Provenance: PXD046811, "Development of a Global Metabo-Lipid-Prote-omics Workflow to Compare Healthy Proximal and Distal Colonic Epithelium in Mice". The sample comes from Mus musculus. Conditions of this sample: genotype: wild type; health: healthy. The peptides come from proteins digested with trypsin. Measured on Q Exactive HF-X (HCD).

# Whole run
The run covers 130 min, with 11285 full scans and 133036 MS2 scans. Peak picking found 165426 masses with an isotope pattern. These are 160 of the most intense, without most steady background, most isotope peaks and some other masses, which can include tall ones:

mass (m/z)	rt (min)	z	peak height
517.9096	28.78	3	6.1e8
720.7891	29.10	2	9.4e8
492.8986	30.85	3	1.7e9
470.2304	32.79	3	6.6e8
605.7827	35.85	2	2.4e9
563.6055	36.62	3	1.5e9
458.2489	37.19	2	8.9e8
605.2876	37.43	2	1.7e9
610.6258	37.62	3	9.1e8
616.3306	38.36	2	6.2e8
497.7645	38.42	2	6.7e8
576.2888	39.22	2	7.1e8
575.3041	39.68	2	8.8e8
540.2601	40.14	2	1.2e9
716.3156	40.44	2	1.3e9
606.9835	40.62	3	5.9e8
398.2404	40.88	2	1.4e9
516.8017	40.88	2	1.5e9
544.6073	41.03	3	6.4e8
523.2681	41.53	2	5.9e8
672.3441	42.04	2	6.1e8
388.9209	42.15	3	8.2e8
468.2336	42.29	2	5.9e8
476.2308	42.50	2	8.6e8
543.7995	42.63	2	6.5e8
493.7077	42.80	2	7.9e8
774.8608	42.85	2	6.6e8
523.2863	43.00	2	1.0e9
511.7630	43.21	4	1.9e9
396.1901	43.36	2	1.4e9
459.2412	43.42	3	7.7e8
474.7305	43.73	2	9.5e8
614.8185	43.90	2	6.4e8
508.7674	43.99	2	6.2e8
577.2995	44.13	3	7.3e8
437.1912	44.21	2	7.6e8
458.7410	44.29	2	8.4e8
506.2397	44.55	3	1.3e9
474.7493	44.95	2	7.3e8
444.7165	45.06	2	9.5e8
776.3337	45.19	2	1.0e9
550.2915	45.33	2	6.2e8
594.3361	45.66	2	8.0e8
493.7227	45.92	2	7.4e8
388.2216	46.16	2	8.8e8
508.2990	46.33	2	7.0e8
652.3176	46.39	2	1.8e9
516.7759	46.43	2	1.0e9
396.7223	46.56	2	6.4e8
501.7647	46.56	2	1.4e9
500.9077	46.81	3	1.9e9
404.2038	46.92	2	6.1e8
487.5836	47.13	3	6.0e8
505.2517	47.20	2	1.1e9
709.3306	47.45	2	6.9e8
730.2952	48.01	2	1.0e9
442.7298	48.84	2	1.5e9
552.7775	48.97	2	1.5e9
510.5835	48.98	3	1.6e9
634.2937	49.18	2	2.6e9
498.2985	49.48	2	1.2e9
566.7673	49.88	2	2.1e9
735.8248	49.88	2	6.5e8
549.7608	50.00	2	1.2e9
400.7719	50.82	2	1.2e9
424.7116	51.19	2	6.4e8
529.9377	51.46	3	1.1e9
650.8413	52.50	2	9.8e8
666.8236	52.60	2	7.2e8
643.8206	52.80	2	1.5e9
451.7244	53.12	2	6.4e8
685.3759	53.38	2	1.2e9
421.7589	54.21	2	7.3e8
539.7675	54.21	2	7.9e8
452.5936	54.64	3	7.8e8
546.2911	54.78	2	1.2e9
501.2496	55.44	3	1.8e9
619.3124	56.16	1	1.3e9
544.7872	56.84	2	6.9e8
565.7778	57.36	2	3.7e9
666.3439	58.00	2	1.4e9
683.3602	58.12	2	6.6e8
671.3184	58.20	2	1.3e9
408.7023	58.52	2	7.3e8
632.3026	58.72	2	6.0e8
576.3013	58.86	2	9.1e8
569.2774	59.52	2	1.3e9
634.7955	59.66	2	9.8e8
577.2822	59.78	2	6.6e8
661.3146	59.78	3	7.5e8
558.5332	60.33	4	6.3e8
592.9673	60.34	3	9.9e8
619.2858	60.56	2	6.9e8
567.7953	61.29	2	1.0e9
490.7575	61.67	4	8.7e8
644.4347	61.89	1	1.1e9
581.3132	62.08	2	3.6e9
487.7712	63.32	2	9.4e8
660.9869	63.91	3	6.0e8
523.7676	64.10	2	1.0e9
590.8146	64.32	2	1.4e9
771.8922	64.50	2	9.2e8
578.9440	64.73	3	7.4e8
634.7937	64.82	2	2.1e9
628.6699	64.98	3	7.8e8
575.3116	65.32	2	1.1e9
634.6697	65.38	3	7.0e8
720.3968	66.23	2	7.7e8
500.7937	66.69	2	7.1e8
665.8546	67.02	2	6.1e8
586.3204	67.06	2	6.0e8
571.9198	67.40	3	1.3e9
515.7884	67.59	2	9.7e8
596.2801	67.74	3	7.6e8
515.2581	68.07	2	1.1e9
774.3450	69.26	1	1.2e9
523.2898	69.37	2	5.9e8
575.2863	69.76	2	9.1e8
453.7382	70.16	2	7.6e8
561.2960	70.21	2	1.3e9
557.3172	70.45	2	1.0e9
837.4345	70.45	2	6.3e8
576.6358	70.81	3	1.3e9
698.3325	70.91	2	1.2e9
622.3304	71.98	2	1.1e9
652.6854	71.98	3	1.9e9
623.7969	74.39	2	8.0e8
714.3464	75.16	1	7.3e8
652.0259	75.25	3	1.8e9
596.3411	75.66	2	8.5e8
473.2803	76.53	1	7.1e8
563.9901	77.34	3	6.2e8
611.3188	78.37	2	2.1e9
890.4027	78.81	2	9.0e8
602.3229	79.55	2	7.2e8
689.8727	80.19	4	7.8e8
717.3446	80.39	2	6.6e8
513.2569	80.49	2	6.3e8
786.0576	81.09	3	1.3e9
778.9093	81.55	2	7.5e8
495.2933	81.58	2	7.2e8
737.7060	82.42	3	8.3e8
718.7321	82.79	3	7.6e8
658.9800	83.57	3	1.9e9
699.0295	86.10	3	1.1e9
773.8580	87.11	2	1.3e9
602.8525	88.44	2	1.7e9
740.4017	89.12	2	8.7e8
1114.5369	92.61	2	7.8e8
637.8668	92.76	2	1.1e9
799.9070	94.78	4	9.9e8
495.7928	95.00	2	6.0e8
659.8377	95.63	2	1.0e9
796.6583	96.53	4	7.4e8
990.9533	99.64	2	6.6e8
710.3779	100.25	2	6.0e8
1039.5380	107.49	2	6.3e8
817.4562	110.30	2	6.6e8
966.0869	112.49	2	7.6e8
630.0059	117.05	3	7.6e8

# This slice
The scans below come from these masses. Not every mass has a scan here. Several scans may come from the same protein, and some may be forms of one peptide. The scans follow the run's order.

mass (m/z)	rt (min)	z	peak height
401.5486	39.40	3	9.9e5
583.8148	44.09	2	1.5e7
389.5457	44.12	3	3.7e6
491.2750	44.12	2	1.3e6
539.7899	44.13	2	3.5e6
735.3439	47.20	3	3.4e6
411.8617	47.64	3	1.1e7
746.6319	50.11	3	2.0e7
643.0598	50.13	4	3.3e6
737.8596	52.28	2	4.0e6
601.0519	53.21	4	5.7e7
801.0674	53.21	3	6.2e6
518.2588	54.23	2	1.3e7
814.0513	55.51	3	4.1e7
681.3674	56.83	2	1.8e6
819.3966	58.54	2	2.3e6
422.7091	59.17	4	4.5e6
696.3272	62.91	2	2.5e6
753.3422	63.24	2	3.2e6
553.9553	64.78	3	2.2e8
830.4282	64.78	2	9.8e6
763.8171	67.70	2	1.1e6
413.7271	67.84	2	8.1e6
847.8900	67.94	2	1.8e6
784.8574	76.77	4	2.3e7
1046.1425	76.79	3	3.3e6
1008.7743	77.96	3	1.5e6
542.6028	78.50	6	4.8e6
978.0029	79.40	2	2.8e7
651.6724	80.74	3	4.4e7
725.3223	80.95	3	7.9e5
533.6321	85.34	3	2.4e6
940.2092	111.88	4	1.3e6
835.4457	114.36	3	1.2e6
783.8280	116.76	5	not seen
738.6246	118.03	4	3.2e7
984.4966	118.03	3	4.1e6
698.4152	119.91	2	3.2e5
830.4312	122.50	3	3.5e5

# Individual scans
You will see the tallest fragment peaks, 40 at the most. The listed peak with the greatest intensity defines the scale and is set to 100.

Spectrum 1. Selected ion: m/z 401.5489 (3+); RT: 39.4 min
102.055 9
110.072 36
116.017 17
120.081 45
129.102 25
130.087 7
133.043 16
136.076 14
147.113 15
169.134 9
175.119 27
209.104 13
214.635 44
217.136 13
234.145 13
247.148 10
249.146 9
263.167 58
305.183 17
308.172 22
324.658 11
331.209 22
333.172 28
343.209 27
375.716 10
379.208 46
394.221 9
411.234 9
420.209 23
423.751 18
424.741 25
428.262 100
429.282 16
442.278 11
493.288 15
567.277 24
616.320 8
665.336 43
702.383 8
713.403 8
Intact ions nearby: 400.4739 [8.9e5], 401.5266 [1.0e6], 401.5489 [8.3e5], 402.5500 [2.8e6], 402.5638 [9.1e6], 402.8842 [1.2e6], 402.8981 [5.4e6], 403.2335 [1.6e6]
Fragment ions:
Imm-E: 102.055
Imm-H: 110.072
y1: 175.119
y3: 343.209
y8++: 423.751
y4: 442.278
b6: 567.277
Interpretation: S[Dehydrated]TGEPLGHVPAR
Est. probability: 0.15
Lower-ranked matches: ST[Dehydrated]GEPLGHVPAR, 0.15; STGE[Dehydrated]PLGHVPAR, 0.10
The fragments leave the site open.

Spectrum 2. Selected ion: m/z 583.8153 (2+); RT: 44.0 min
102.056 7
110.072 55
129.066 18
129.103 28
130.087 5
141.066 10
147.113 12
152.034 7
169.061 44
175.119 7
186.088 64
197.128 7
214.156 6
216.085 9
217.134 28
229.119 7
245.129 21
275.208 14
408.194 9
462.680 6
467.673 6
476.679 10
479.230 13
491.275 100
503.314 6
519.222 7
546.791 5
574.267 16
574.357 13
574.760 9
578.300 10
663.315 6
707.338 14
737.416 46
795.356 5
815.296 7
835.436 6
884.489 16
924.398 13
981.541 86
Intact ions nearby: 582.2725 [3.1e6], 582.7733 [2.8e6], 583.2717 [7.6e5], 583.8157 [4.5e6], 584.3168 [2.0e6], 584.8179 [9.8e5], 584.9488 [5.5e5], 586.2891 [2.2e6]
Fragment ions:
Imm-E: 102.056
y1-H2O: 129.103
y1-NH3: 130.087
y1: 147.113
b2-NH3: 169.061
b2: 186.088
internal PF-CO: 217.134
internal VE: 229.119
internal PF: 245.129
y2: 275.208
internal PFY: 408.194
internal PFYA: 479.230
y8++: 491.275
y4: 503.314
y9-NH3++: 546.791
y5: 574.357
internal PFYAV: 578.300
internal PFYAVE: 707.338
y6: 737.416
y7: 884.489
y8: 981.541
Interpretation: GQPFYAVEKK
Est. probability: 0.99

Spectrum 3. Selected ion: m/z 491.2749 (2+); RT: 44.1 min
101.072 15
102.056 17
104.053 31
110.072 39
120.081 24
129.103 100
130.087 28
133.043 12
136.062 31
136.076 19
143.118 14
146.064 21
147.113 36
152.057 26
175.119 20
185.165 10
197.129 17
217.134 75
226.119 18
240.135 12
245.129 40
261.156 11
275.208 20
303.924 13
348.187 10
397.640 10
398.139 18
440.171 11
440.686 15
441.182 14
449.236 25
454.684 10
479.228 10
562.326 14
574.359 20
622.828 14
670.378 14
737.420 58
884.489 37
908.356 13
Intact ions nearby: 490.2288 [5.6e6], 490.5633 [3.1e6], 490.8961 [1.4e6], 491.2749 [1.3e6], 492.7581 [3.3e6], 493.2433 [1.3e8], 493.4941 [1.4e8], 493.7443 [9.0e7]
Relative to scan 2, this peptide measures about 185.08 Da lighter. The two peak together, so the shorter may have broken off the longer in the ion source. Shared peaks include that scan's y1, y2, y5, y6 and y7.
Fragment ions:
Imm-E: 102.056
Imm-F: 120.081
y1-H2O: 129.103
y1-NH3: 130.087
Imm-Y: 136.076
y1: 147.113
a2: 217.134
b2: 245.129
y2: 275.208
b4: 479.228
y5: 574.359
y6: 737.420
y7: 884.489
Interpretation: PFYAVEKK
Est. probability: 0.99

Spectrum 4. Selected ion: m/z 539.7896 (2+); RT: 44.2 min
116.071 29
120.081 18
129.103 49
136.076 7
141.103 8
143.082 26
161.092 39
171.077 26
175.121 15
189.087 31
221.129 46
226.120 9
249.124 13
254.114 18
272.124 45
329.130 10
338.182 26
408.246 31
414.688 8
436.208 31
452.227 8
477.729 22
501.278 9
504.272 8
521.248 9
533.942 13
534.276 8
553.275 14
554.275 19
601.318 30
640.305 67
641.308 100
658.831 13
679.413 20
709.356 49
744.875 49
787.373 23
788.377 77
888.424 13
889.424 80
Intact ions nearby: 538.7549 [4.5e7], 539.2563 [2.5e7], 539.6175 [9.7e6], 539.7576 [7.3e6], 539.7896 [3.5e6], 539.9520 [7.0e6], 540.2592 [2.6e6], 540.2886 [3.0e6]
Fragment ions:
y1-H2O: 129.103
a2: 141.103
b3: 329.130
y9++: 504.272
y6: 679.413
Interpretation: APC[Carbamidomethyl]APPLQPK
Est. probability: 0.55

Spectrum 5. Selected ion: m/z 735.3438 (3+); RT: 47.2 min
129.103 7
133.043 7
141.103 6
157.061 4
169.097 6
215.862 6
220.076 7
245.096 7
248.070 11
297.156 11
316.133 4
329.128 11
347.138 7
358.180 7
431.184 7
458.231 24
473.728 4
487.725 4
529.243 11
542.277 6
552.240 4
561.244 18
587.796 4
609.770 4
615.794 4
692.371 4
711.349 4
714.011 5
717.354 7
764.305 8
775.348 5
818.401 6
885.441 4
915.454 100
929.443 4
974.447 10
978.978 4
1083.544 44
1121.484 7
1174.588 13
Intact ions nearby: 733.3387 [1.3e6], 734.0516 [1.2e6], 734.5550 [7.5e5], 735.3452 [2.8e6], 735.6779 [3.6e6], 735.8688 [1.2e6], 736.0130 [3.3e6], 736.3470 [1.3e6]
Fragment ions:
a1: 133.043
internal PA-CO: 141.103
internal PA: 169.097
a2: 220.076
internal M[Oxidation]P: 245.096
b2: 248.070
internal M[Oxidation]PA: 316.133
b3-H2O: 329.128
b3: 347.138
internal PIM[Oxidation]: 358.180
b7++: 431.184
y8++: 458.231
b8++: 487.725
y10++: 542.277
b9-H2O++: 552.240
b9++: 561.244
b10++: 609.770
y11++: 615.794
prec-CH4SO+++: 714.011
b6: 764.305
y7: 818.401
y8: 915.454
y16++: 929.443
b8: 974.447
y17++: 978.978
y10: 1083.544
b9: 1121.484
Interpretation: C[Carbamidomethyl]SVC[Carbamidomethyl]KEPIM[Oxidation]PAPGQEETVR
Est. probability: 0.99

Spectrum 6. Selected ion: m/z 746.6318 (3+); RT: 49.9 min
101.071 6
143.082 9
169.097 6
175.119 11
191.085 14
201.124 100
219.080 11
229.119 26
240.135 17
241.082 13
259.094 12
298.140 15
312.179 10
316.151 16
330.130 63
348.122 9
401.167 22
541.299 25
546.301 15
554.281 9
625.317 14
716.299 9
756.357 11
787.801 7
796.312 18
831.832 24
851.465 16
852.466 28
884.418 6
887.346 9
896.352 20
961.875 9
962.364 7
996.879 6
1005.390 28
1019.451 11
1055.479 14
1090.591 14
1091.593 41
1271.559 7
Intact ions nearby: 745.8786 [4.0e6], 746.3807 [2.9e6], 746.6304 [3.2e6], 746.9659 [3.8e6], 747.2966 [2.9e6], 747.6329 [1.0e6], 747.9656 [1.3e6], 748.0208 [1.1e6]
Fragment ions:
Imm-Q: 101.071
y1: 175.119
internal SM-CO: 191.085
a2: 201.124
internal SM: 219.080
b2: 229.119
b3-H2O: 298.140
y2: 312.179
b3: 316.151
internal SME: 348.122
y4: 554.281
y5: 625.317
y12++: 716.299
y6: 756.357
y13-NH3++: 787.801
y13++: 796.312
y14++: 831.832
y7: 884.418
y15-H2O++: 887.346
y15++: 896.352
y16++: 961.875
y17-NH3++: 996.879
y17++: 1005.390
y9: 1055.479
y11: 1271.559
Interpretation: DISMEAC[Carbamidomethyl]C[Carbamidomethyl]TDGNQMANQHR
Est. probability: 0.99

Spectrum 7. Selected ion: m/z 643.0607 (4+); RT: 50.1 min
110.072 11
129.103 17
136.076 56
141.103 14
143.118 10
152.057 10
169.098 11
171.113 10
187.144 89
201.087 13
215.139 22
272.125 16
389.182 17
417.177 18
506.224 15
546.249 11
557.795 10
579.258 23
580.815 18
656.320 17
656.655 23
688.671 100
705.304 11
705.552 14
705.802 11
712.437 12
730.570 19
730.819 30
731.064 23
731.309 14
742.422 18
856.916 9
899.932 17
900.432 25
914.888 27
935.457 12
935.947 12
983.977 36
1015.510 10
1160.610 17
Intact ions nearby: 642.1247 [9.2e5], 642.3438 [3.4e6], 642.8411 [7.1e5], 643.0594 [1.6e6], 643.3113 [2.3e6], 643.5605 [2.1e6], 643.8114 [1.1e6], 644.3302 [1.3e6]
Fragment ions:
Imm-H: 110.072
y1-H2O: 129.103
Imm-Y: 136.076
internal AP-CO: 141.103
internal AP: 169.098
b2: 201.087
b3: 272.125
b4-H2O: 417.177
b5: 506.224
y11++: 580.815
y19+++: 656.320
y19+++ iso1: 656.655
y20+++: 688.671
b14++: 705.304
b14++ iso1: 705.802
y7: 712.437
y17++: 899.932
y17++ iso1: 900.432
y18++: 935.457
y19++: 983.977
y11: 1160.610
Interpretation: EAAYAPPASGNQN[Deamidated]HPGMYPVSGPKK
Est. probability: 0.40
Lower-ranked matches: EAAYAPPASGN[Deamidated]QNHPGMYPVSGPKK, 0.40; EAAYAPPASGNQ[Deamidated]NHPGMYPVSGPKK, 0.05
The fragments leave the site open.

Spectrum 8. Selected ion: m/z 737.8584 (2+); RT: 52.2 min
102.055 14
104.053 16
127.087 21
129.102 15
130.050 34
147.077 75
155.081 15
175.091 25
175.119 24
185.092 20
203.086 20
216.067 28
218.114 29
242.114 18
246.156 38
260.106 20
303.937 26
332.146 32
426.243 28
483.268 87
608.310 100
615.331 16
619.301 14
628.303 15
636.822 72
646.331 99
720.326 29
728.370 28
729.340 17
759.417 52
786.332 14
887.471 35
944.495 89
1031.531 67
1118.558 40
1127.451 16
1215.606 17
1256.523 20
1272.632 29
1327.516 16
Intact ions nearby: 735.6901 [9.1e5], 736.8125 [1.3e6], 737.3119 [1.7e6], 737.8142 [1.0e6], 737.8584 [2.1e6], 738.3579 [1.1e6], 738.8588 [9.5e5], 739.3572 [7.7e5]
Fragment ions:
Imm-M: 104.053
internal GP-CO: 127.087
internal GP: 155.081
a2: 175.091
y1: 175.119
internal PS: 185.092
b2: 203.086
internal GPS: 242.114
b3: 260.106
y4: 426.243
y5: 483.268
y12++: 608.310
y13-NH3++: 628.303
y13++: 636.822
y6: 646.331
prec-NH3++: 729.340
y7: 759.417
y8: 887.471
y9: 944.495
y10: 1031.531
y11: 1118.558
y12: 1215.606
y13: 1272.632
Interpretation: MAGPSSGQIYGPGPR
Est. probability: 0.99

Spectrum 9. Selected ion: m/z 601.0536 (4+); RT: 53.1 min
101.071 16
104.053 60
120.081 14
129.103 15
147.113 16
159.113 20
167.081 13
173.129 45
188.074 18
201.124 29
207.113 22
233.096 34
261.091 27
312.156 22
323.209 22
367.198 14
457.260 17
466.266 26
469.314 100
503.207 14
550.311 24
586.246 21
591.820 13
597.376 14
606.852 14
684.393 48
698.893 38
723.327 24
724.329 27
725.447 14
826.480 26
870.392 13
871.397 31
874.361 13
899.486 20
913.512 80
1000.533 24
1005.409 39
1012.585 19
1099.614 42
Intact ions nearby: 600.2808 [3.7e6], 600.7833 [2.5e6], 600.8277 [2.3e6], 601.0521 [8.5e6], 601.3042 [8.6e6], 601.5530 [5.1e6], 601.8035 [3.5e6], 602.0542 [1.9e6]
Fragment ions:
Imm-Q: 101.071
Imm-M: 104.053
Imm-F: 120.081
y1-H2O: 129.103
y1: 147.113
internal SI-CO: 173.129
internal SI: 201.124
a2: 233.096
b2: 261.091
internal PPK: 323.209
y8++: 457.260
y13+++: 466.266
y4: 469.314
b9++: 503.207
y10++: 550.311
b11-H2O++: 586.246
y5: 597.376
y11++: 606.852
y13++: 698.893
y7: 826.480
y8: 913.512
b9: 1005.409
y9: 1012.585
y10: 1099.614
Interpretation: METTHSFGNPSISVSTQQPPKK
Est. probability: 0.90

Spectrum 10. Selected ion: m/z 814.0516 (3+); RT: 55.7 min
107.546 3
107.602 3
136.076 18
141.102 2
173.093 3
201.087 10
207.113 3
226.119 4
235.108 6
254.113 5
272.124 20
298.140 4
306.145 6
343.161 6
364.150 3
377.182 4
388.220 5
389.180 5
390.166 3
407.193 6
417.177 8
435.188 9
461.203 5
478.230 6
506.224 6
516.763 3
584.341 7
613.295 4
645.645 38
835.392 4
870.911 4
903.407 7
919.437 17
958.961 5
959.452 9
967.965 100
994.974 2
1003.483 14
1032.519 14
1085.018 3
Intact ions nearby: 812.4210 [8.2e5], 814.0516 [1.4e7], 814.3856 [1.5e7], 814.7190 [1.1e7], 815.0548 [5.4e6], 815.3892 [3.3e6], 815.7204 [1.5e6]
Fragment ions:
Imm-Y: 136.076
a2: 173.093
b2: 201.087
internal AY-CO: 207.113
internal AY: 235.108
b3-H2O: 254.113
b3: 272.124
internal AAY: 306.145
internal AAYA: 377.182
y4: 388.220
a4: 407.193
b4-H2O: 417.177
b4: 435.188
a5: 478.230
b5: 506.224
y10++: 516.763
y6: 584.341
y16++: 835.392
y17++: 870.911
y18++: 919.437
y19-H2O++: 958.961
y19-NH3++: 959.452
y19++: 967.965
y20-NH3++: 994.974
y20++: 1003.483
y10: 1032.519
y21++: 1085.018
Interpretation: EAAYAPPASGNQNHPGMYPVSGPK
Est. probability: 0.90

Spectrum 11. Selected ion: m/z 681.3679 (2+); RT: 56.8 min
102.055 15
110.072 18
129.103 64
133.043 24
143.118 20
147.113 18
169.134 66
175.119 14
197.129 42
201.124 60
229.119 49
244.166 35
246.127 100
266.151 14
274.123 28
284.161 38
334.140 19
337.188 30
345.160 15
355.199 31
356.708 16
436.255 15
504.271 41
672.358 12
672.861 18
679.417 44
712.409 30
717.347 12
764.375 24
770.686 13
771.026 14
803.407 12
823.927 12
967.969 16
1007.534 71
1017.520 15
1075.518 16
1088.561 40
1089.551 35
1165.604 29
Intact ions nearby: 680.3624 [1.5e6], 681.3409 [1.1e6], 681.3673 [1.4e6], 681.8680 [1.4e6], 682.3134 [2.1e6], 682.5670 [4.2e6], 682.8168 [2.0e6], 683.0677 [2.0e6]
Fragment ions:
y1-H2O: 129.103
Imm-C(cam): 133.043
y1: 147.113
a2: 169.134
b2: 197.129
y2: 244.166
b3-H2O: 266.151
b3: 284.161
b4-H2O: 337.188
b4: 355.199
internal PPLQ: 436.255
y9++: 504.271
prec-H2O++: 672.358
prec-H2O++ iso1: 672.861
y6: 679.417
y9: 1007.534
y11: 1165.604
Interpretation: PVSAPC[Carbamidomethyl]APPLQPK
Est. probability: 0.99

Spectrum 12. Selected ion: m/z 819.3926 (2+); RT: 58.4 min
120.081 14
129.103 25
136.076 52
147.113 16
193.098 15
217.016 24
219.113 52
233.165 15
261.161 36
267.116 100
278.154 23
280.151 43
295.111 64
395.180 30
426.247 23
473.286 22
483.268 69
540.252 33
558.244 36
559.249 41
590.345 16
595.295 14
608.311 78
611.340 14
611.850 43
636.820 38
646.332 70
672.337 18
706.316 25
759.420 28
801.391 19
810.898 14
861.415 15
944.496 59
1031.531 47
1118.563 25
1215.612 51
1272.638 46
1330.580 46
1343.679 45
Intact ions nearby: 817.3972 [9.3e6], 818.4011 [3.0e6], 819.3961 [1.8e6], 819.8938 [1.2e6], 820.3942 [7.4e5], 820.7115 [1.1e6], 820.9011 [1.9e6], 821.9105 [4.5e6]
Compared with scan 8, the neutral mass is about 163.07 Da heavier. Recurring here: scan 8's y7, y9, y10, y11, y12, y12++, y13 and y13++.
Fragment ions:
Imm-Y: 136.076
a2: 267.116
b2: 295.111
y4: 426.247
y5: 483.268
y12++: 608.311
y13++: 636.820
y6: 646.332
y14++: 672.337
y7: 759.420
y9: 944.496
y10: 1031.531
y11: 1118.563
y12: 1215.612
y13: 1272.638
y14: 1343.679
Interpretation: YMAGPSSGQIYGPGPR
Est. probability: 0.99

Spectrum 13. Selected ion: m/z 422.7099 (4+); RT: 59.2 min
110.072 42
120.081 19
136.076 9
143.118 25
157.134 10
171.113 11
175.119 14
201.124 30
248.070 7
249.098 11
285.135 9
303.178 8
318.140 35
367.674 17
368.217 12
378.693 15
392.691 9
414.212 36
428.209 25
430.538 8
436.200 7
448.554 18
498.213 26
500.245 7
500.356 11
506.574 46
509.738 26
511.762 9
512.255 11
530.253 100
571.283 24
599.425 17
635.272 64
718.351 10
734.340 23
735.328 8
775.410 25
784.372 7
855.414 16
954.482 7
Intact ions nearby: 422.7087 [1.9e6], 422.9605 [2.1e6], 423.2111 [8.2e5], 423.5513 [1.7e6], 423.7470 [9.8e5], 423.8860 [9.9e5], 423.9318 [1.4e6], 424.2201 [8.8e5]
Fragment ions:
Imm-H: 110.072
Imm-F: 120.081
Imm-Y: 136.076
a2: 143.118
b2: 171.113
y1: 175.119
internal FH: 285.135
y4++: 318.140
y5++: 367.674
y9+++: 430.538
y6++: 436.200
y3: 498.213
internal LDRD: 500.245
y11+++: 506.574
y7++: 509.738
y12+++: 530.253
y4: 635.272
y5: 734.340
b8: 954.482
Interpretation: VALDRDFHVHC[Carbamidomethyl]YR
Est. probability: 0.99

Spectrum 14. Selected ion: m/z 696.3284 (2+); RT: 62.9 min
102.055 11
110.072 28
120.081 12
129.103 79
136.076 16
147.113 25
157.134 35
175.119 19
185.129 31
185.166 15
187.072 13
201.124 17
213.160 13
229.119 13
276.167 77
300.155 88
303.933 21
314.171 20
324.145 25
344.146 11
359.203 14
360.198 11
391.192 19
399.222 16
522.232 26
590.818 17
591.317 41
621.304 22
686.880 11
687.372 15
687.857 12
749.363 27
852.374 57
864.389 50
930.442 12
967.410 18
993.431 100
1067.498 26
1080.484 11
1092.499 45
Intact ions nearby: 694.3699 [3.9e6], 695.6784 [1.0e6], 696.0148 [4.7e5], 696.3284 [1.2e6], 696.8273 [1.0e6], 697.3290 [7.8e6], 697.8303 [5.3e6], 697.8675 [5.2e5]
Fragment ions:
Imm-E: 102.055
y1: 175.119
internal IV-CO: 185.166
b2: 187.072
internal DI-CO: 201.124
internal IV: 213.160
internal DI: 229.119
y2: 276.167
b3: 300.155
internal VEN[Deamidated]: 344.146
y3: 391.192
b4: 399.222
y4: 522.232
y5: 621.304
y6: 749.363
y7: 864.389
y8: 993.431
y9: 1092.499
Interpretation: ADIVEN[Deamidated]QVMDTR
Est. probability: 0.98

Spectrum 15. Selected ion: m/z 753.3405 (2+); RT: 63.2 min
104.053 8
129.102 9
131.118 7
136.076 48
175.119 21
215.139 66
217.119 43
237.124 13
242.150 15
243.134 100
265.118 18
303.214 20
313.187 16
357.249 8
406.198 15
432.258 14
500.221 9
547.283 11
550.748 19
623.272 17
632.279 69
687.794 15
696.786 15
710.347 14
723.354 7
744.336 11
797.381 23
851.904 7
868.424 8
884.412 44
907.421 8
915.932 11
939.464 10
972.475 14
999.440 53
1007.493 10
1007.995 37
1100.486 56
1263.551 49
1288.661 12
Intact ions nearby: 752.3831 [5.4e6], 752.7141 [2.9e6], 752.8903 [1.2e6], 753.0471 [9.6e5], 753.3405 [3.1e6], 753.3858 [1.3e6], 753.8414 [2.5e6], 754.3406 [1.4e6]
Fragment ions:
Imm-Y: 136.076
y1: 175.119
a2: 215.139
internal YT-CO: 237.124
b2: 243.134
internal YT: 265.118
y2: 303.214
b3: 406.198
y3: 432.258
y8++: 500.221
y4: 547.283
y9++: 550.748
y10-H2O++: 623.272
y10++: 632.279
y11-H2O++: 687.794
y5: 710.347
prec-H2O++: 744.336
y6: 797.381
y7: 884.412
y8: 999.440
y9: 1100.486
y10: 1263.551
Interpretation: LEYTDSSYDEKR
Est. probability: 0.99

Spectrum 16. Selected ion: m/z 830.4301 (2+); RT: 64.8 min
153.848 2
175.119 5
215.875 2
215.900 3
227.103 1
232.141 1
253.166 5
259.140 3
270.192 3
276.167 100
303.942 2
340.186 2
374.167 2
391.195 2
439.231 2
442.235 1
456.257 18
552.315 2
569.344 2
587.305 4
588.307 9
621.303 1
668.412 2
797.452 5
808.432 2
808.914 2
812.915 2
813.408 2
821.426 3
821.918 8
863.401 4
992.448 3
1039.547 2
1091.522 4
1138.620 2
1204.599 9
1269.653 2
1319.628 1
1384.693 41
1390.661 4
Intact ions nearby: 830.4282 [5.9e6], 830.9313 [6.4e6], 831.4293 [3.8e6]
Against scan 14, this peptide measures about 268.20 Da heavier. Recurring here: scan 14's y1, y2, y3 and y5.
Fragment ions:
y1: 175.119
b2-NH3: 253.166
y2-NH3: 259.140
b2: 270.192
y2: 276.167
y3-NH3: 374.167
y3: 391.195
b4-NH3: 439.231
b4: 456.257
b5-NH3: 552.315
b5: 569.344
y5: 621.303
b6: 668.412
b7: 797.452
prec-H2O++: 821.426
prec-NH3++: 821.918
y7: 863.401
y8: 992.448
b9: 1039.547
y9: 1091.522
b10: 1138.620
y10: 1204.599
b11: 1269.653
y11: 1319.628
b12: 1384.693
y12: 1390.661
Interpretation: IRADIVENQVMDTR
Est. probability: 0.99

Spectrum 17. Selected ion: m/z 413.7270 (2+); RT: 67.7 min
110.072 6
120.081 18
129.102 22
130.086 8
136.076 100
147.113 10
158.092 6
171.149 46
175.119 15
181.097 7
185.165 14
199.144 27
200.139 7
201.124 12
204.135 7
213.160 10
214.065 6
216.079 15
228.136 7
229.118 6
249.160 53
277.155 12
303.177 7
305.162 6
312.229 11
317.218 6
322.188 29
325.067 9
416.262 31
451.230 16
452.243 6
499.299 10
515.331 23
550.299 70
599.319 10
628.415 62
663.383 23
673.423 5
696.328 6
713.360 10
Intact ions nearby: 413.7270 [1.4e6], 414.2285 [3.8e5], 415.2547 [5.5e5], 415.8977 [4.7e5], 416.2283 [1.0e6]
Fragment ions:
Imm-F: 120.081
y1-H2O: 129.102
y1-NH3: 130.086
y1: 147.113
a2: 200.139
b2: 228.136
y4: 452.243
y5: 599.319
y6-NH3: 696.328
y6: 713.360
Interpretation: INFAFSK
Est. probability: 0.90
Apparently also in the isolation window: VVLVLAGR (2+, m/z 413.78): y1 175.119, b2 199.144, y3 303.177, b3 312.229, y4 416.262, y5 515.331, y6 628.415

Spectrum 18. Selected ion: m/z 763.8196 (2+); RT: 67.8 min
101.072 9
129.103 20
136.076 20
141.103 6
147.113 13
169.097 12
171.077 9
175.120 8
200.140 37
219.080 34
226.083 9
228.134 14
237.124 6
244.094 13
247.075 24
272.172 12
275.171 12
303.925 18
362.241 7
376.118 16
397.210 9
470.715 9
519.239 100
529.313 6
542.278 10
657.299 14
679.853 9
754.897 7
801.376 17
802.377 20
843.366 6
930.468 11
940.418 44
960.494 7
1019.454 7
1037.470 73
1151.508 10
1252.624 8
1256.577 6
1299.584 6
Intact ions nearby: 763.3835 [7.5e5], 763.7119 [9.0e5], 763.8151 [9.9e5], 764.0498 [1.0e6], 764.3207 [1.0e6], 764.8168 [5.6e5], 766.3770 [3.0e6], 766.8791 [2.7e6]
Fragment ions:
Imm-Y: 136.076
internal PA-CO: 141.103
internal PA: 169.097
y1: 175.120
a2: 219.080
internal EN-H2O: 226.083
internal EN: 244.094
b2: 247.075
b3: 376.118
y8++: 470.715
y9++: 519.239
y4: 542.278
y5: 657.299
y7: 843.366
y8: 940.418
y9-H2O: 1019.454
y9: 1037.470
y10: 1151.508
Interpretation: DMENPPADDYFGR
Est. probability: 0.99

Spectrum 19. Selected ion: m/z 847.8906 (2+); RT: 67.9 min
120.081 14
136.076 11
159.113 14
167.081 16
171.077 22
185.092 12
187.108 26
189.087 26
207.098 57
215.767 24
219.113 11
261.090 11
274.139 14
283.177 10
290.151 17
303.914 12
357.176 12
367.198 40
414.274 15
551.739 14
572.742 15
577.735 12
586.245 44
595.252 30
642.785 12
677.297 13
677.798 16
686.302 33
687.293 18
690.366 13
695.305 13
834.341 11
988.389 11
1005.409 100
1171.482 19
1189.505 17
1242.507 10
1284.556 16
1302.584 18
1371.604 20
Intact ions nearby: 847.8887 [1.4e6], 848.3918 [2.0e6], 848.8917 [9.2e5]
Against scan 9, the neutral mass is about 706.42 Da lighter. The peaks in common include scan 9's b2 and b9. Shifted by that mass: that scan's y8 to 207.098 (y2 here).
Fragment ions:
Imm-F: 120.081
internal SV-CO: 159.113
internal PS-H2O: 167.081
internal PS: 185.092
internal SV: 187.108
y2-H2O: 189.087
y2: 207.098
b2: 261.090
internal SVS: 274.139
b10++: 551.739
b11-H2O++: 586.245
b11++: 595.252
b12-H2O++: 642.785
b13-H2O++: 686.302
y7: 690.366
b13++: 695.305
b7: 834.341
b9-NH3: 988.389
b9: 1005.409
b11-H2O: 1171.482
b11: 1189.505
b12-H2O: 1284.556
b12: 1302.584
b13-H2O: 1371.604
Interpretation: METTHSFGNPSISVST
Est. probability: 0.99

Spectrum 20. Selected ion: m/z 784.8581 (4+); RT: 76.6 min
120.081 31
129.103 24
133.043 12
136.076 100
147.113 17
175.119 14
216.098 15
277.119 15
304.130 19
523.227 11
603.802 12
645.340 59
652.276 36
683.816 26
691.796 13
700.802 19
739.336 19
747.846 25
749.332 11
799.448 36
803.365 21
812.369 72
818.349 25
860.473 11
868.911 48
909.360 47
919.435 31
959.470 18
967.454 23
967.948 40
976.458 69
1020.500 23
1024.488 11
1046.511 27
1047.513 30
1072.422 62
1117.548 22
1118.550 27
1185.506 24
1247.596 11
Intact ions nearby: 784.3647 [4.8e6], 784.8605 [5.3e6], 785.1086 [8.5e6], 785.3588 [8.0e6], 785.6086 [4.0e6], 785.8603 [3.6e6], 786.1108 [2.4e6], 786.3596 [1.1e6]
Fragment ions:
Imm-C(cam): 133.043
Imm-Y: 136.076
y1: 175.119
internal NT: 216.098
y10++: 603.802
y5: 645.340
b5: 652.276
y11++: 683.816
b11-H2O++: 691.796
b11++: 700.802
y12-NH3++: 739.336
y12++: 747.846
b6: 749.332
y13-H2O++: 803.365
y13++: 812.369
y7: 860.473
y14++: 868.911
b7: 909.360
y15++: 919.435
y16-H2O++: 967.454
y16-NH3++: 967.948
y16++: 976.458
y8: 1020.500
y17-NH3++: 1024.488
b8: 1072.422
b9: 1185.506
Interpretation: KAYC[Carbamidomethyl]EPC[Carbamidomethyl]YINTLEQC[Carbamidomethyl]SVC[Carbamidomethyl]SKPIMER
Est. probability: 0.99

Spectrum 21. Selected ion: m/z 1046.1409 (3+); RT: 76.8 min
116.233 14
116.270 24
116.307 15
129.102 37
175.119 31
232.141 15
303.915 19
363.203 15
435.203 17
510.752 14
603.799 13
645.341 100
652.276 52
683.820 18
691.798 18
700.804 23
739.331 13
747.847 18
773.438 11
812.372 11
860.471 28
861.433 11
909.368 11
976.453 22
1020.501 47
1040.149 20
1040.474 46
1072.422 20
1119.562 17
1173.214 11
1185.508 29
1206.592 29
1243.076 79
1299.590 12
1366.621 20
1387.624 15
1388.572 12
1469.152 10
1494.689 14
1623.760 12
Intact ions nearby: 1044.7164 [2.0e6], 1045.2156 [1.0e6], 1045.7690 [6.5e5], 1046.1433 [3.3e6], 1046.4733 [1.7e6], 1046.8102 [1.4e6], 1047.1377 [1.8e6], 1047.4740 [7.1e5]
Same neutral mass as scan 20, at another charge and at about the same time. Shared peaks include scan 20's y5, y7, y8, y10++, y11++, y12++, y13++ and y16++.
Fragment ions:
y1: 175.119
b3: 363.203
y3: 435.203
y8++: 510.752
y10++: 603.799
y5: 645.341
b5: 652.276
y11++: 683.820
b11-H2O++: 691.798
b11++: 700.804
y12-NH3++: 739.331
y12++: 747.847
y6: 773.438
y13++: 812.372
y7: 860.471
b7: 909.368
y16++: 976.453
y8: 1020.501
prec-H2O+++: 1040.149
prec-NH3+++: 1040.474
b8: 1072.422
y9: 1119.562
b9: 1185.508
y10: 1206.592
y20++: 1243.076
y11: 1366.621
y22++: 1387.624
y23++: 1469.152
y12: 1494.689
Interpretation: KAYC[Carbamidomethyl]EPC[Carbamidomethyl]YINTLEQC[Carbamidomethyl]SVC[Carbamidomethyl]SKPIMER
Est. probability: 0.99

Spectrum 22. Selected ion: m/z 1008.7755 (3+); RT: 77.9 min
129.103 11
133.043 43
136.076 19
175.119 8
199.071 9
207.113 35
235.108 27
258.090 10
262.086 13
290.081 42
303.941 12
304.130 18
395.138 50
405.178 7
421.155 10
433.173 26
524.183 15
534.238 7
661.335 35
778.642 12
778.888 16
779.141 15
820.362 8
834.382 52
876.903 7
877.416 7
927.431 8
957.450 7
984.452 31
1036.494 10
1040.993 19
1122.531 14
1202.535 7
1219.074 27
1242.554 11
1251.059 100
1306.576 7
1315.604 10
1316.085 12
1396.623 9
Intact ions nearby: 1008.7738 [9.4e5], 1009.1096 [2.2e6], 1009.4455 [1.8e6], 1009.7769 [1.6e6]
Fragment ions:
Imm-C(cam): 133.043
Imm-Y: 136.076
y1: 175.119
a2: 207.113
b2: 235.108
internal PC[Carbamidomethyl]: 258.090
internal C[Carbamidomethyl]E-CO: 262.086
internal C[Carbamidomethyl]E: 290.081
b3: 395.138
internal PC[Carbamidomethyl]Y: 421.155
b4: 524.183
internal PC[Carbamidomethyl]YI: 534.238
y5: 661.335
y13++: 820.362
y14++: 876.903
y15++: 927.431
y16++: 984.452
y8: 1036.494
y17++: 1040.993
y18++: 1122.531
y19++: 1202.535
y20-CH4SO++: 1219.074
y20-NH3++: 1242.554
y20++: 1251.059
y21-H2O++: 1306.576
y21++: 1315.604
Interpretation: AYC[Carbamidomethyl]EPC[Carbamidomethyl]YINTLEQC[Carbamidomethyl]SVC[Carbamidomethyl]SKPIM[Oxidation]ER
Est. probability: 0.99

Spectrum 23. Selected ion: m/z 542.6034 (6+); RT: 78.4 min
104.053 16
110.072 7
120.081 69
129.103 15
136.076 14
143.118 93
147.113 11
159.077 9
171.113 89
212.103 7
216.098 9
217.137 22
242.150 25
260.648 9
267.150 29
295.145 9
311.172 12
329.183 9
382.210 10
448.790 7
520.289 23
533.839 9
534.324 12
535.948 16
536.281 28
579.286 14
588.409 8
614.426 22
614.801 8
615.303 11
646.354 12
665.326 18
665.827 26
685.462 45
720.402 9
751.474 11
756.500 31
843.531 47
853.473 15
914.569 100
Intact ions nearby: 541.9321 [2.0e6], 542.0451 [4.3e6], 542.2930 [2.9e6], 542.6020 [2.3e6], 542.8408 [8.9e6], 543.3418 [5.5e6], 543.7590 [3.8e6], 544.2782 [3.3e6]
Fragment ions:
Imm-H: 110.072
Imm-F: 120.081
y4++: 260.648
y4: 520.289
y6: 720.402
Interpretation: SC[Carbamidomethyl]RPNDEAC[Carbamidomethyl]VRDPVHTVSHTVISLPTFR
Est. probability: 0.60
Apparently also in the isolation window: AVASAAAALVLK (2+, m/z 542.84): y1 147.113, b2 171.113, b3 242.150, b4 329.183, y6 614.426, y7 685.462, y8 756.500, y9 843.531, y10 914.569

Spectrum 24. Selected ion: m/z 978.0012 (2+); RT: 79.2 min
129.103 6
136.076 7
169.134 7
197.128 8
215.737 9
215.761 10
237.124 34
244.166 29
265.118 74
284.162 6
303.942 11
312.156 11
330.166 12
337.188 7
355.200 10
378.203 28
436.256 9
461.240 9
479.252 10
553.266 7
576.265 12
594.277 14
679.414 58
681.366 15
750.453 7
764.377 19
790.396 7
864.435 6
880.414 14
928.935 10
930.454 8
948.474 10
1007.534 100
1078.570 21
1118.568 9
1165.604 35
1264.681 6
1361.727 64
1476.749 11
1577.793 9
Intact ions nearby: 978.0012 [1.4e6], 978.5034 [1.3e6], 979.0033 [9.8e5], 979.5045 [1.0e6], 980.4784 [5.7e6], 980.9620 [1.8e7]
Against scan 11, this peptide measures about 593.27 Da heavier. The peaks in common include that scan's y2, y6, y9 and y11. Shifted by that mass: that scan's b2 to 790.396 (b7 here), b4 to 948.474 (b9 here).
Fragment ions:
y1-H2O: 129.103
Imm-Y: 136.076
internal PV-CO: 169.134
internal PV: 197.128
a2: 237.124
y2: 244.166
b2: 265.118
internal PVS: 284.162
internal DPV: 312.156
internal ITD: 330.166
y3-NH3: 355.200
b3: 378.203
internal PPLQ: 436.256
b4-H2O: 461.240
b4: 479.252
b5-H2O: 576.265
b5: 594.277
y6: 679.414
y13++: 681.366
y7: 750.453
b7: 790.396
b9-H2O: 930.454
b9: 948.474
y9: 1007.534
y10: 1078.570
y11: 1165.604
y12: 1264.681
y13: 1361.727
y14: 1476.749
y15: 1577.793
Interpretation: TYITDPVSAPC[Carbamidomethyl]APPLQPK
Est. probability: 0.99

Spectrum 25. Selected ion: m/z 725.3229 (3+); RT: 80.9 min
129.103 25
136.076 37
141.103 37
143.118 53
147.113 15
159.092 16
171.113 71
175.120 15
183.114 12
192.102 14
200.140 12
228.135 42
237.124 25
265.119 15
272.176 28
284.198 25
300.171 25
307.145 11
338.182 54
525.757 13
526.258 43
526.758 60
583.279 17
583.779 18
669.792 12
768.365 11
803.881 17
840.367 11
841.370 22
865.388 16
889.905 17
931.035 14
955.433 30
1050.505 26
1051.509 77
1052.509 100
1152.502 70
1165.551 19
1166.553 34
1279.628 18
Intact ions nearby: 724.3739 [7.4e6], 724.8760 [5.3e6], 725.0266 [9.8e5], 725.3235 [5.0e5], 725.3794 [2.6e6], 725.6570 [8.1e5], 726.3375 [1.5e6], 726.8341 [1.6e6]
Fragment ions:
y1-H2O: 129.103
Imm-Y: 136.076
y1: 147.113
Imm-W: 159.092
a2: 237.124
b2: 265.119
y12++: 768.365
y13++: 803.881
y15++: 889.905
y16++: 955.433
Interpretation: YTMGDAPDFDRSQWLN[Deamidated]EK
Est. probability: 0.55
Lower-ranked matches: YTMGDAPDFDRSQ[Deamidated]WLNEK, 0.20
The fragments leave the site open.

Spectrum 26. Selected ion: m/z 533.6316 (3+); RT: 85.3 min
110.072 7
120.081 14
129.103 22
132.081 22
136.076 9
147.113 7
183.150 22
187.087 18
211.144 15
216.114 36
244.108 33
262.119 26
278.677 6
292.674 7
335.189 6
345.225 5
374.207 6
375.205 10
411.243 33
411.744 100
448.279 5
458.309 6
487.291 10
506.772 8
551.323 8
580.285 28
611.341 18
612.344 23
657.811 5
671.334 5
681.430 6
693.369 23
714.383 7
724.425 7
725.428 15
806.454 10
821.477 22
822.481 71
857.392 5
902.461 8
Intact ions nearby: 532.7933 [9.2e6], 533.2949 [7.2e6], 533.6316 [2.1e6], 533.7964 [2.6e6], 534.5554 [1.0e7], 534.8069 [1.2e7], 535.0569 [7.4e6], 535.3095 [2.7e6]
Fragment ions:
Imm-F: 120.081
y1-H2O: 129.103
Imm-Y: 136.076
y1: 147.113
b6++: 292.674
b4: 374.207
b5: 487.291
y5: 551.323
y6: 714.383
y8: 902.461
Interpretation: SKTGLPLSTYFSAVK
Est. probability: 0.90
Apparently also in the isolation window: FNIIGFSNR (2+, m/z 534.29): b2 262.119, b3 375.205, y5 580.285, y6 693.369, y7 806.454

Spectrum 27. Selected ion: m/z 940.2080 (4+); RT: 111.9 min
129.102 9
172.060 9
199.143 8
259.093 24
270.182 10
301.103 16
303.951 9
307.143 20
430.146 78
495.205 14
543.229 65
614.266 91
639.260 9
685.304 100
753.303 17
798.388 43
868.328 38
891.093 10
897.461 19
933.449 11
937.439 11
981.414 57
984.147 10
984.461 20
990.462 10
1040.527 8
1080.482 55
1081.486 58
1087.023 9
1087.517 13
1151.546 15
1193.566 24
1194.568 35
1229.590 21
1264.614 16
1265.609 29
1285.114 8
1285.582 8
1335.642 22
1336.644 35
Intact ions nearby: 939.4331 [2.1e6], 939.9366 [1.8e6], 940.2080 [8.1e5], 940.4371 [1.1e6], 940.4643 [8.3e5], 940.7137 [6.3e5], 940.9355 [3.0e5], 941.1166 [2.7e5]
Fragment ions:
y1-H2O: 129.102
b2: 199.143
b3: 270.182
y26+++: 933.449
y17++: 937.439
b12-H2O: 1040.527
y20++: 1087.023
y20++ iso1: 1087.517
y21++: 1151.546
y23++: 1229.590
y24-NH3++: 1285.114
Interpretation: VVALC[Carbamidomethyl]AGSGGSVLQGVEADLYLTGEMSHHDVLDAASK at M+1
Est. probability: 0.35
Lower-ranked matches: VVALC[Carbamidomethyl]AGSGGSVLQ[Deamidated]GVEADLYLTGEMSHHDVLDAASK, 0.25
The extra dalton could be deamidation or an isotope peak.

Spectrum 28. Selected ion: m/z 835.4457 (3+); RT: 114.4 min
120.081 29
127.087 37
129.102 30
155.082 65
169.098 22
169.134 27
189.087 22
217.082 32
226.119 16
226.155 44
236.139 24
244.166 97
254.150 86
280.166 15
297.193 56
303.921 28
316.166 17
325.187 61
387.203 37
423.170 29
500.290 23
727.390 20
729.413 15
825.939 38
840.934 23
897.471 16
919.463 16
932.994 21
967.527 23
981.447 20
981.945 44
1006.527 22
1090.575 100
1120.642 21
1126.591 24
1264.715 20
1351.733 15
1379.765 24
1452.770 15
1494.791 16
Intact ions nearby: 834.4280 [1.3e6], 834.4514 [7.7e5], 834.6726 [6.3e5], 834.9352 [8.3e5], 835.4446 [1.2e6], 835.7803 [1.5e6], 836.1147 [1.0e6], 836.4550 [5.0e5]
Fragment ions:
Imm-F: 120.081
a2: 127.087
y1-H2O: 129.102
b2: 155.082
internal AP: 169.098
a3: 226.155
b3-H2O: 236.139
y2: 244.166
b3: 254.150
a4: 297.193
internal PAF: 316.166
b4: 325.187
internal APAF: 387.203
internal PAFAL: 500.290
y7: 729.413
y15++: 840.934
y16++: 897.471
y17++: 932.994
y9: 967.527
y18++: 1006.527
y20++: 1090.575
y13: 1379.765
y14: 1494.791
Interpretation: GPVAPAFALWDGELLTHSGLEVPK
Est. probability: 0.99

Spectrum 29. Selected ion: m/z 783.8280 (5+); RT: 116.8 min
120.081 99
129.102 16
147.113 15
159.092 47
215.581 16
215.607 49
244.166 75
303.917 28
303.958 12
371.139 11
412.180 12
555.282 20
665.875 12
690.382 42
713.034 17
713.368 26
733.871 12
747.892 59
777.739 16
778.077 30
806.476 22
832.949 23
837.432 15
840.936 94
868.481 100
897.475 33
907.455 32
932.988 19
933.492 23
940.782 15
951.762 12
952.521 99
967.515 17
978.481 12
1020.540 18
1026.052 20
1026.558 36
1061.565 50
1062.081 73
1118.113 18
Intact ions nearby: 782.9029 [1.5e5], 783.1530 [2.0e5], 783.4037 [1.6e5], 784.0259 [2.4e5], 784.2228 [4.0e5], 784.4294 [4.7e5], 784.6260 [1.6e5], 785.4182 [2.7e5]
Relative to scan 28, the neutral mass is about 1410.79 Da heavier. The peaks in common include scan 28's y2, y9, y15++, y16++ and y17++.
Fragment ions:
Imm-F: 120.081
y1-H2O: 129.102
y1: 147.113
Imm-W: 159.092
y2: 244.166
y13++: 690.382
y14++: 747.892
b15++: 832.949
y15++: 840.936
b16++: 868.481
y16++: 897.475
y17++: 932.988
y17++ iso1: 933.492
b18++: 952.521
y9: 967.515
b19++: 1026.052
b19++ iso1: 1026.558
b20++: 1061.565
b21++: 1118.113
Interpretation: ISVIHTLQTDFRGPVAPAFALWDGELLTHSGLEVPK
Est. probability: 0.90

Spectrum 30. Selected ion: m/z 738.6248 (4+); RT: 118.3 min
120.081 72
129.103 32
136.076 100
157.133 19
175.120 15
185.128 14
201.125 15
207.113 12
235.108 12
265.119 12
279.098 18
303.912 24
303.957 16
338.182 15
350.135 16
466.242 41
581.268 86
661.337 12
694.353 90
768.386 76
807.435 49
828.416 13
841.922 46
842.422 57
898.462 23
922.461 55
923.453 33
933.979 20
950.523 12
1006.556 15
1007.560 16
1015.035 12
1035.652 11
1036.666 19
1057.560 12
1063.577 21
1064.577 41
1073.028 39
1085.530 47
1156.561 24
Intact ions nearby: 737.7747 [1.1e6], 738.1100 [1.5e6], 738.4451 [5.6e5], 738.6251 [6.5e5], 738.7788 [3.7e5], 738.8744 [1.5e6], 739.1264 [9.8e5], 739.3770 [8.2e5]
Fragment ions:
Imm-F: 120.081
Imm-Y: 136.076
internal LA-CO: 157.133
y1: 175.120
internal LA: 185.128
internal VT: 201.125
internal AY-CO: 207.113
internal AY: 235.108
internal TY: 265.119
internal YD: 279.098
y2: 338.182
internal AYD: 350.135
y3: 466.242
y4: 581.268
b11++: 661.337
y5: 694.353
b13++: 768.386
y6: 807.435
b14++: 841.922
b14++ iso1: 842.422
b15++: 898.462
y7: 922.461
b16++: 933.979
b9: 1057.560
b18++: 1073.028
y8: 1085.530
y9: 1156.561
Interpretation: RPWFAGDKVTYVDFLAYDILDQYR
Est. probability: 0.99

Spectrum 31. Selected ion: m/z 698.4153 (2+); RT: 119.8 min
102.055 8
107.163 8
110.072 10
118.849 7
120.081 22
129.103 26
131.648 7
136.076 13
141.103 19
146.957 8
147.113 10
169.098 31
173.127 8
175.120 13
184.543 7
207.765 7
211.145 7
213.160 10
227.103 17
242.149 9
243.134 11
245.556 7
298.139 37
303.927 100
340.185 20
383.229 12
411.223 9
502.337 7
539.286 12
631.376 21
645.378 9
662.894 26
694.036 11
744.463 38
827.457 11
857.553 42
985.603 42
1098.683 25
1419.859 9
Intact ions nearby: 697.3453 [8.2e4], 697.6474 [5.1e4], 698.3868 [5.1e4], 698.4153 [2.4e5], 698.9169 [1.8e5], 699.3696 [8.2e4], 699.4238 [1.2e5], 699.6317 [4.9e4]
Fragment ions:
Imm-E: 102.055
a2: 141.103
b2: 169.098
y1: 175.120
internal PE: 227.103
internal LQ: 242.149
internal EL: 243.134
b3: 298.139
internal PEL: 340.185
a4: 383.229
b4: 411.223
y4: 502.337
b5: 539.286
y5: 631.376
y11++: 662.894
y6: 744.463
y7: 857.553
y8: 985.603
y9: 1098.683
Interpretation: APELQLLETLLR
Est. probability: 0.99

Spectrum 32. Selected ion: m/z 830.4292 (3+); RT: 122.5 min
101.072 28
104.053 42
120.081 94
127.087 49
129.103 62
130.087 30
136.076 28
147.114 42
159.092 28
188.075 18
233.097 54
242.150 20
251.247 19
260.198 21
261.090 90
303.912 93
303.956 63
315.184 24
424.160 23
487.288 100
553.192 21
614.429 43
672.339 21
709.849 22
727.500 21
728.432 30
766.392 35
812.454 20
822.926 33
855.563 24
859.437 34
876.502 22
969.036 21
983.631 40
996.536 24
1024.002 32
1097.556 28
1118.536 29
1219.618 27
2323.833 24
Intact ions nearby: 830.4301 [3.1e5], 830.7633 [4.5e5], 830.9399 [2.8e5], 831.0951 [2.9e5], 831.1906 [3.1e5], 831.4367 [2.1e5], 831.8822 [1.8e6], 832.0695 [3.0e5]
Fragment ions:
Imm-Q: 101.072
Imm-M: 104.053
y1-H2O: 129.103
y1-NH3: 130.087
Imm-Y: 136.076
y1: 147.114
Imm-W: 159.092
a2: 233.097
y2: 260.198
b2: 261.090
b3: 424.160
b4: 553.192
y5: 614.429
y6: 727.500
y7: 855.563
y16++: 969.036
y8: 983.631
Interpretation: MEYEWKPDEQGLQQILQLLK
Est. probability: 0.90

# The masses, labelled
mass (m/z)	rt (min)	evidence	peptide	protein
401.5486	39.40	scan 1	S[Dehydrated]TGEPLGHVPAR (only a guess)	Lpp, if the peptide is right
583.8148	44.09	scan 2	GQPFYAVEKK	Lpp
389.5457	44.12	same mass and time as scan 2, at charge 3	GQPFYAVEKK	Lpp
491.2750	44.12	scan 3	PFYAVEKK	Lpp
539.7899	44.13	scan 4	APC[Carbamidomethyl]APPLQPK (uncertain)	Lpp, if the peptide is right
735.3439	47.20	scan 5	C[Carbamidomethyl]SVC[Carbamidomethyl]KEPIM[Oxidation]PAPGQEETVR	Lpp
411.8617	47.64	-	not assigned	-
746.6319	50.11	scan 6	DISMEAC[Carbamidomethyl]C[Carbamidomethyl]TDGNQMANQHR	Fbln1
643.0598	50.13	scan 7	EAAYAPPASGNQN[Deamidated]HPGMYPVSGPKK (site uncertain)	Lpp
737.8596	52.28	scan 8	MAGPSSGQIYGPGPR	Lpp
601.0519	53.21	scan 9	METTHSFGNPSISVSTQQPPKK	Lpp
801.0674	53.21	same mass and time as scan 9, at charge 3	METTHSFGNPSISVSTQQPPKK	Lpp
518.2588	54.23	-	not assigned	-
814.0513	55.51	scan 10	EAAYAPPASGNQNHPGMYPVSGPK	Lpp
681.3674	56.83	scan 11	PVSAPC[Carbamidomethyl]APPLQPK	Lpp
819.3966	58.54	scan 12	YMAGPSSGQIYGPGPR	Lpp
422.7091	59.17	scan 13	VALDRDFHVHC[Carbamidomethyl]YR	Lpp
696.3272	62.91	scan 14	ADIVEN[Deamidated]QVMDTR	Gstm1
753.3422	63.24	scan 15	LEYTDSSYDEKR	Gstm1
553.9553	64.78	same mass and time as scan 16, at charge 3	IRADIVENQVMDTR	Gstm1
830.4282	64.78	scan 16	IRADIVENQVMDTR	Gstm1
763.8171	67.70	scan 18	DMENPPADDYFGR	Lpp
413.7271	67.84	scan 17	INFAFSK	Pgghg
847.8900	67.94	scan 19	METTHSFGNPSISVST	Lpp
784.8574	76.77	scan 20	KAYC[Carbamidomethyl]EPC[Carbamidomethyl]YINTLEQC[Carbamidomethyl]SVC[Carbamidomethyl]SKPIMER	Lpp
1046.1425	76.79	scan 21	KAYC[Carbamidomethyl]EPC[Carbamidomethyl]YINTLEQC[Carbamidomethyl]SVC[Carbamidomethyl]SKPIMER	Lpp
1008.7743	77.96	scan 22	AYC[Carbamidomethyl]EPC[Carbamidomethyl]YINTLEQC[Carbamidomethyl]SVC[Carbamidomethyl]SKPIM[Oxidation]ER	Lpp
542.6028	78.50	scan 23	SC[Carbamidomethyl]RPNDEAC[Carbamidomethyl]VRDPVHTVSHTVISLPTFR (uncertain)	Fbln1, if the peptide is right
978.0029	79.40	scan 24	TYITDPVSAPC[Carbamidomethyl]APPLQPK	Lpp
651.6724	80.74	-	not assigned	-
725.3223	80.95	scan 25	YTMGDAPDFDRSQWLN[Deamidated]EK (uncertain)	Gstm1, if the peptide is right
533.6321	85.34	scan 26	SKTGLPLSTYFSAVK	Gk (or a close relative)
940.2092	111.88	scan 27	VVALC[Carbamidomethyl]AGSGGSVLQGVEADLYLTGEMSHHDVLDAASK at M+1 (only a guess)	Nif3l1, if the peptide is right
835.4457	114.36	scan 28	GPVAPAFALWDGELLTHSGLEVPK	Spryd4
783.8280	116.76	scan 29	ISVIHTLQTDFRGPVAPAFALWDGELLTHSGLEVPK	Spryd4
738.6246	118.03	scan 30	RPWFAGDKVTYVDFLAYDILDQYR	Gstm1 (or a close relative)
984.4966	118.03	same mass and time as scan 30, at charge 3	RPWFAGDKVTYVDFLAYDILDQYR	Gstm1 (or a close relative)
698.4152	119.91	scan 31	APELQLLETLLR	Uncharacterized protein C2orf72 homolog (Q9CYS6)
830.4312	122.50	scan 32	MEYEWKPDEQGLQQILQLLK	Tnpo1

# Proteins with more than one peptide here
- Scans 2, 3, 5, 7, 8, 9, 10, 11, 12, 13, 18, 19, 20, 21, 22 and 24: 15 peptides of Lipoma-preferred partner homolog (Lpp, Q8BFW7). These scans cover residues 23-44, 235-250, 330-372, 404-416, 454-487, 537-555 and 557-569 of its 613 residues. Scans 1 and 4 may belong here too.
- Scans 14, 15, 16 and 30: 4 peptides of Glutathione S-transferase Mu 1 (Gstm1, P10649). These scans cover residues 21-32, 95-108 and 145-168 of its 218 residues. 1 of the peptides could also come from a close relative. Scan 25 may belong here too.
- Scans 28 and 29: 2 peptides of SPRY domain-containing protein 4 (Spryd4, Q91WK1). These scans cover residues 170-205 of its 207 residues.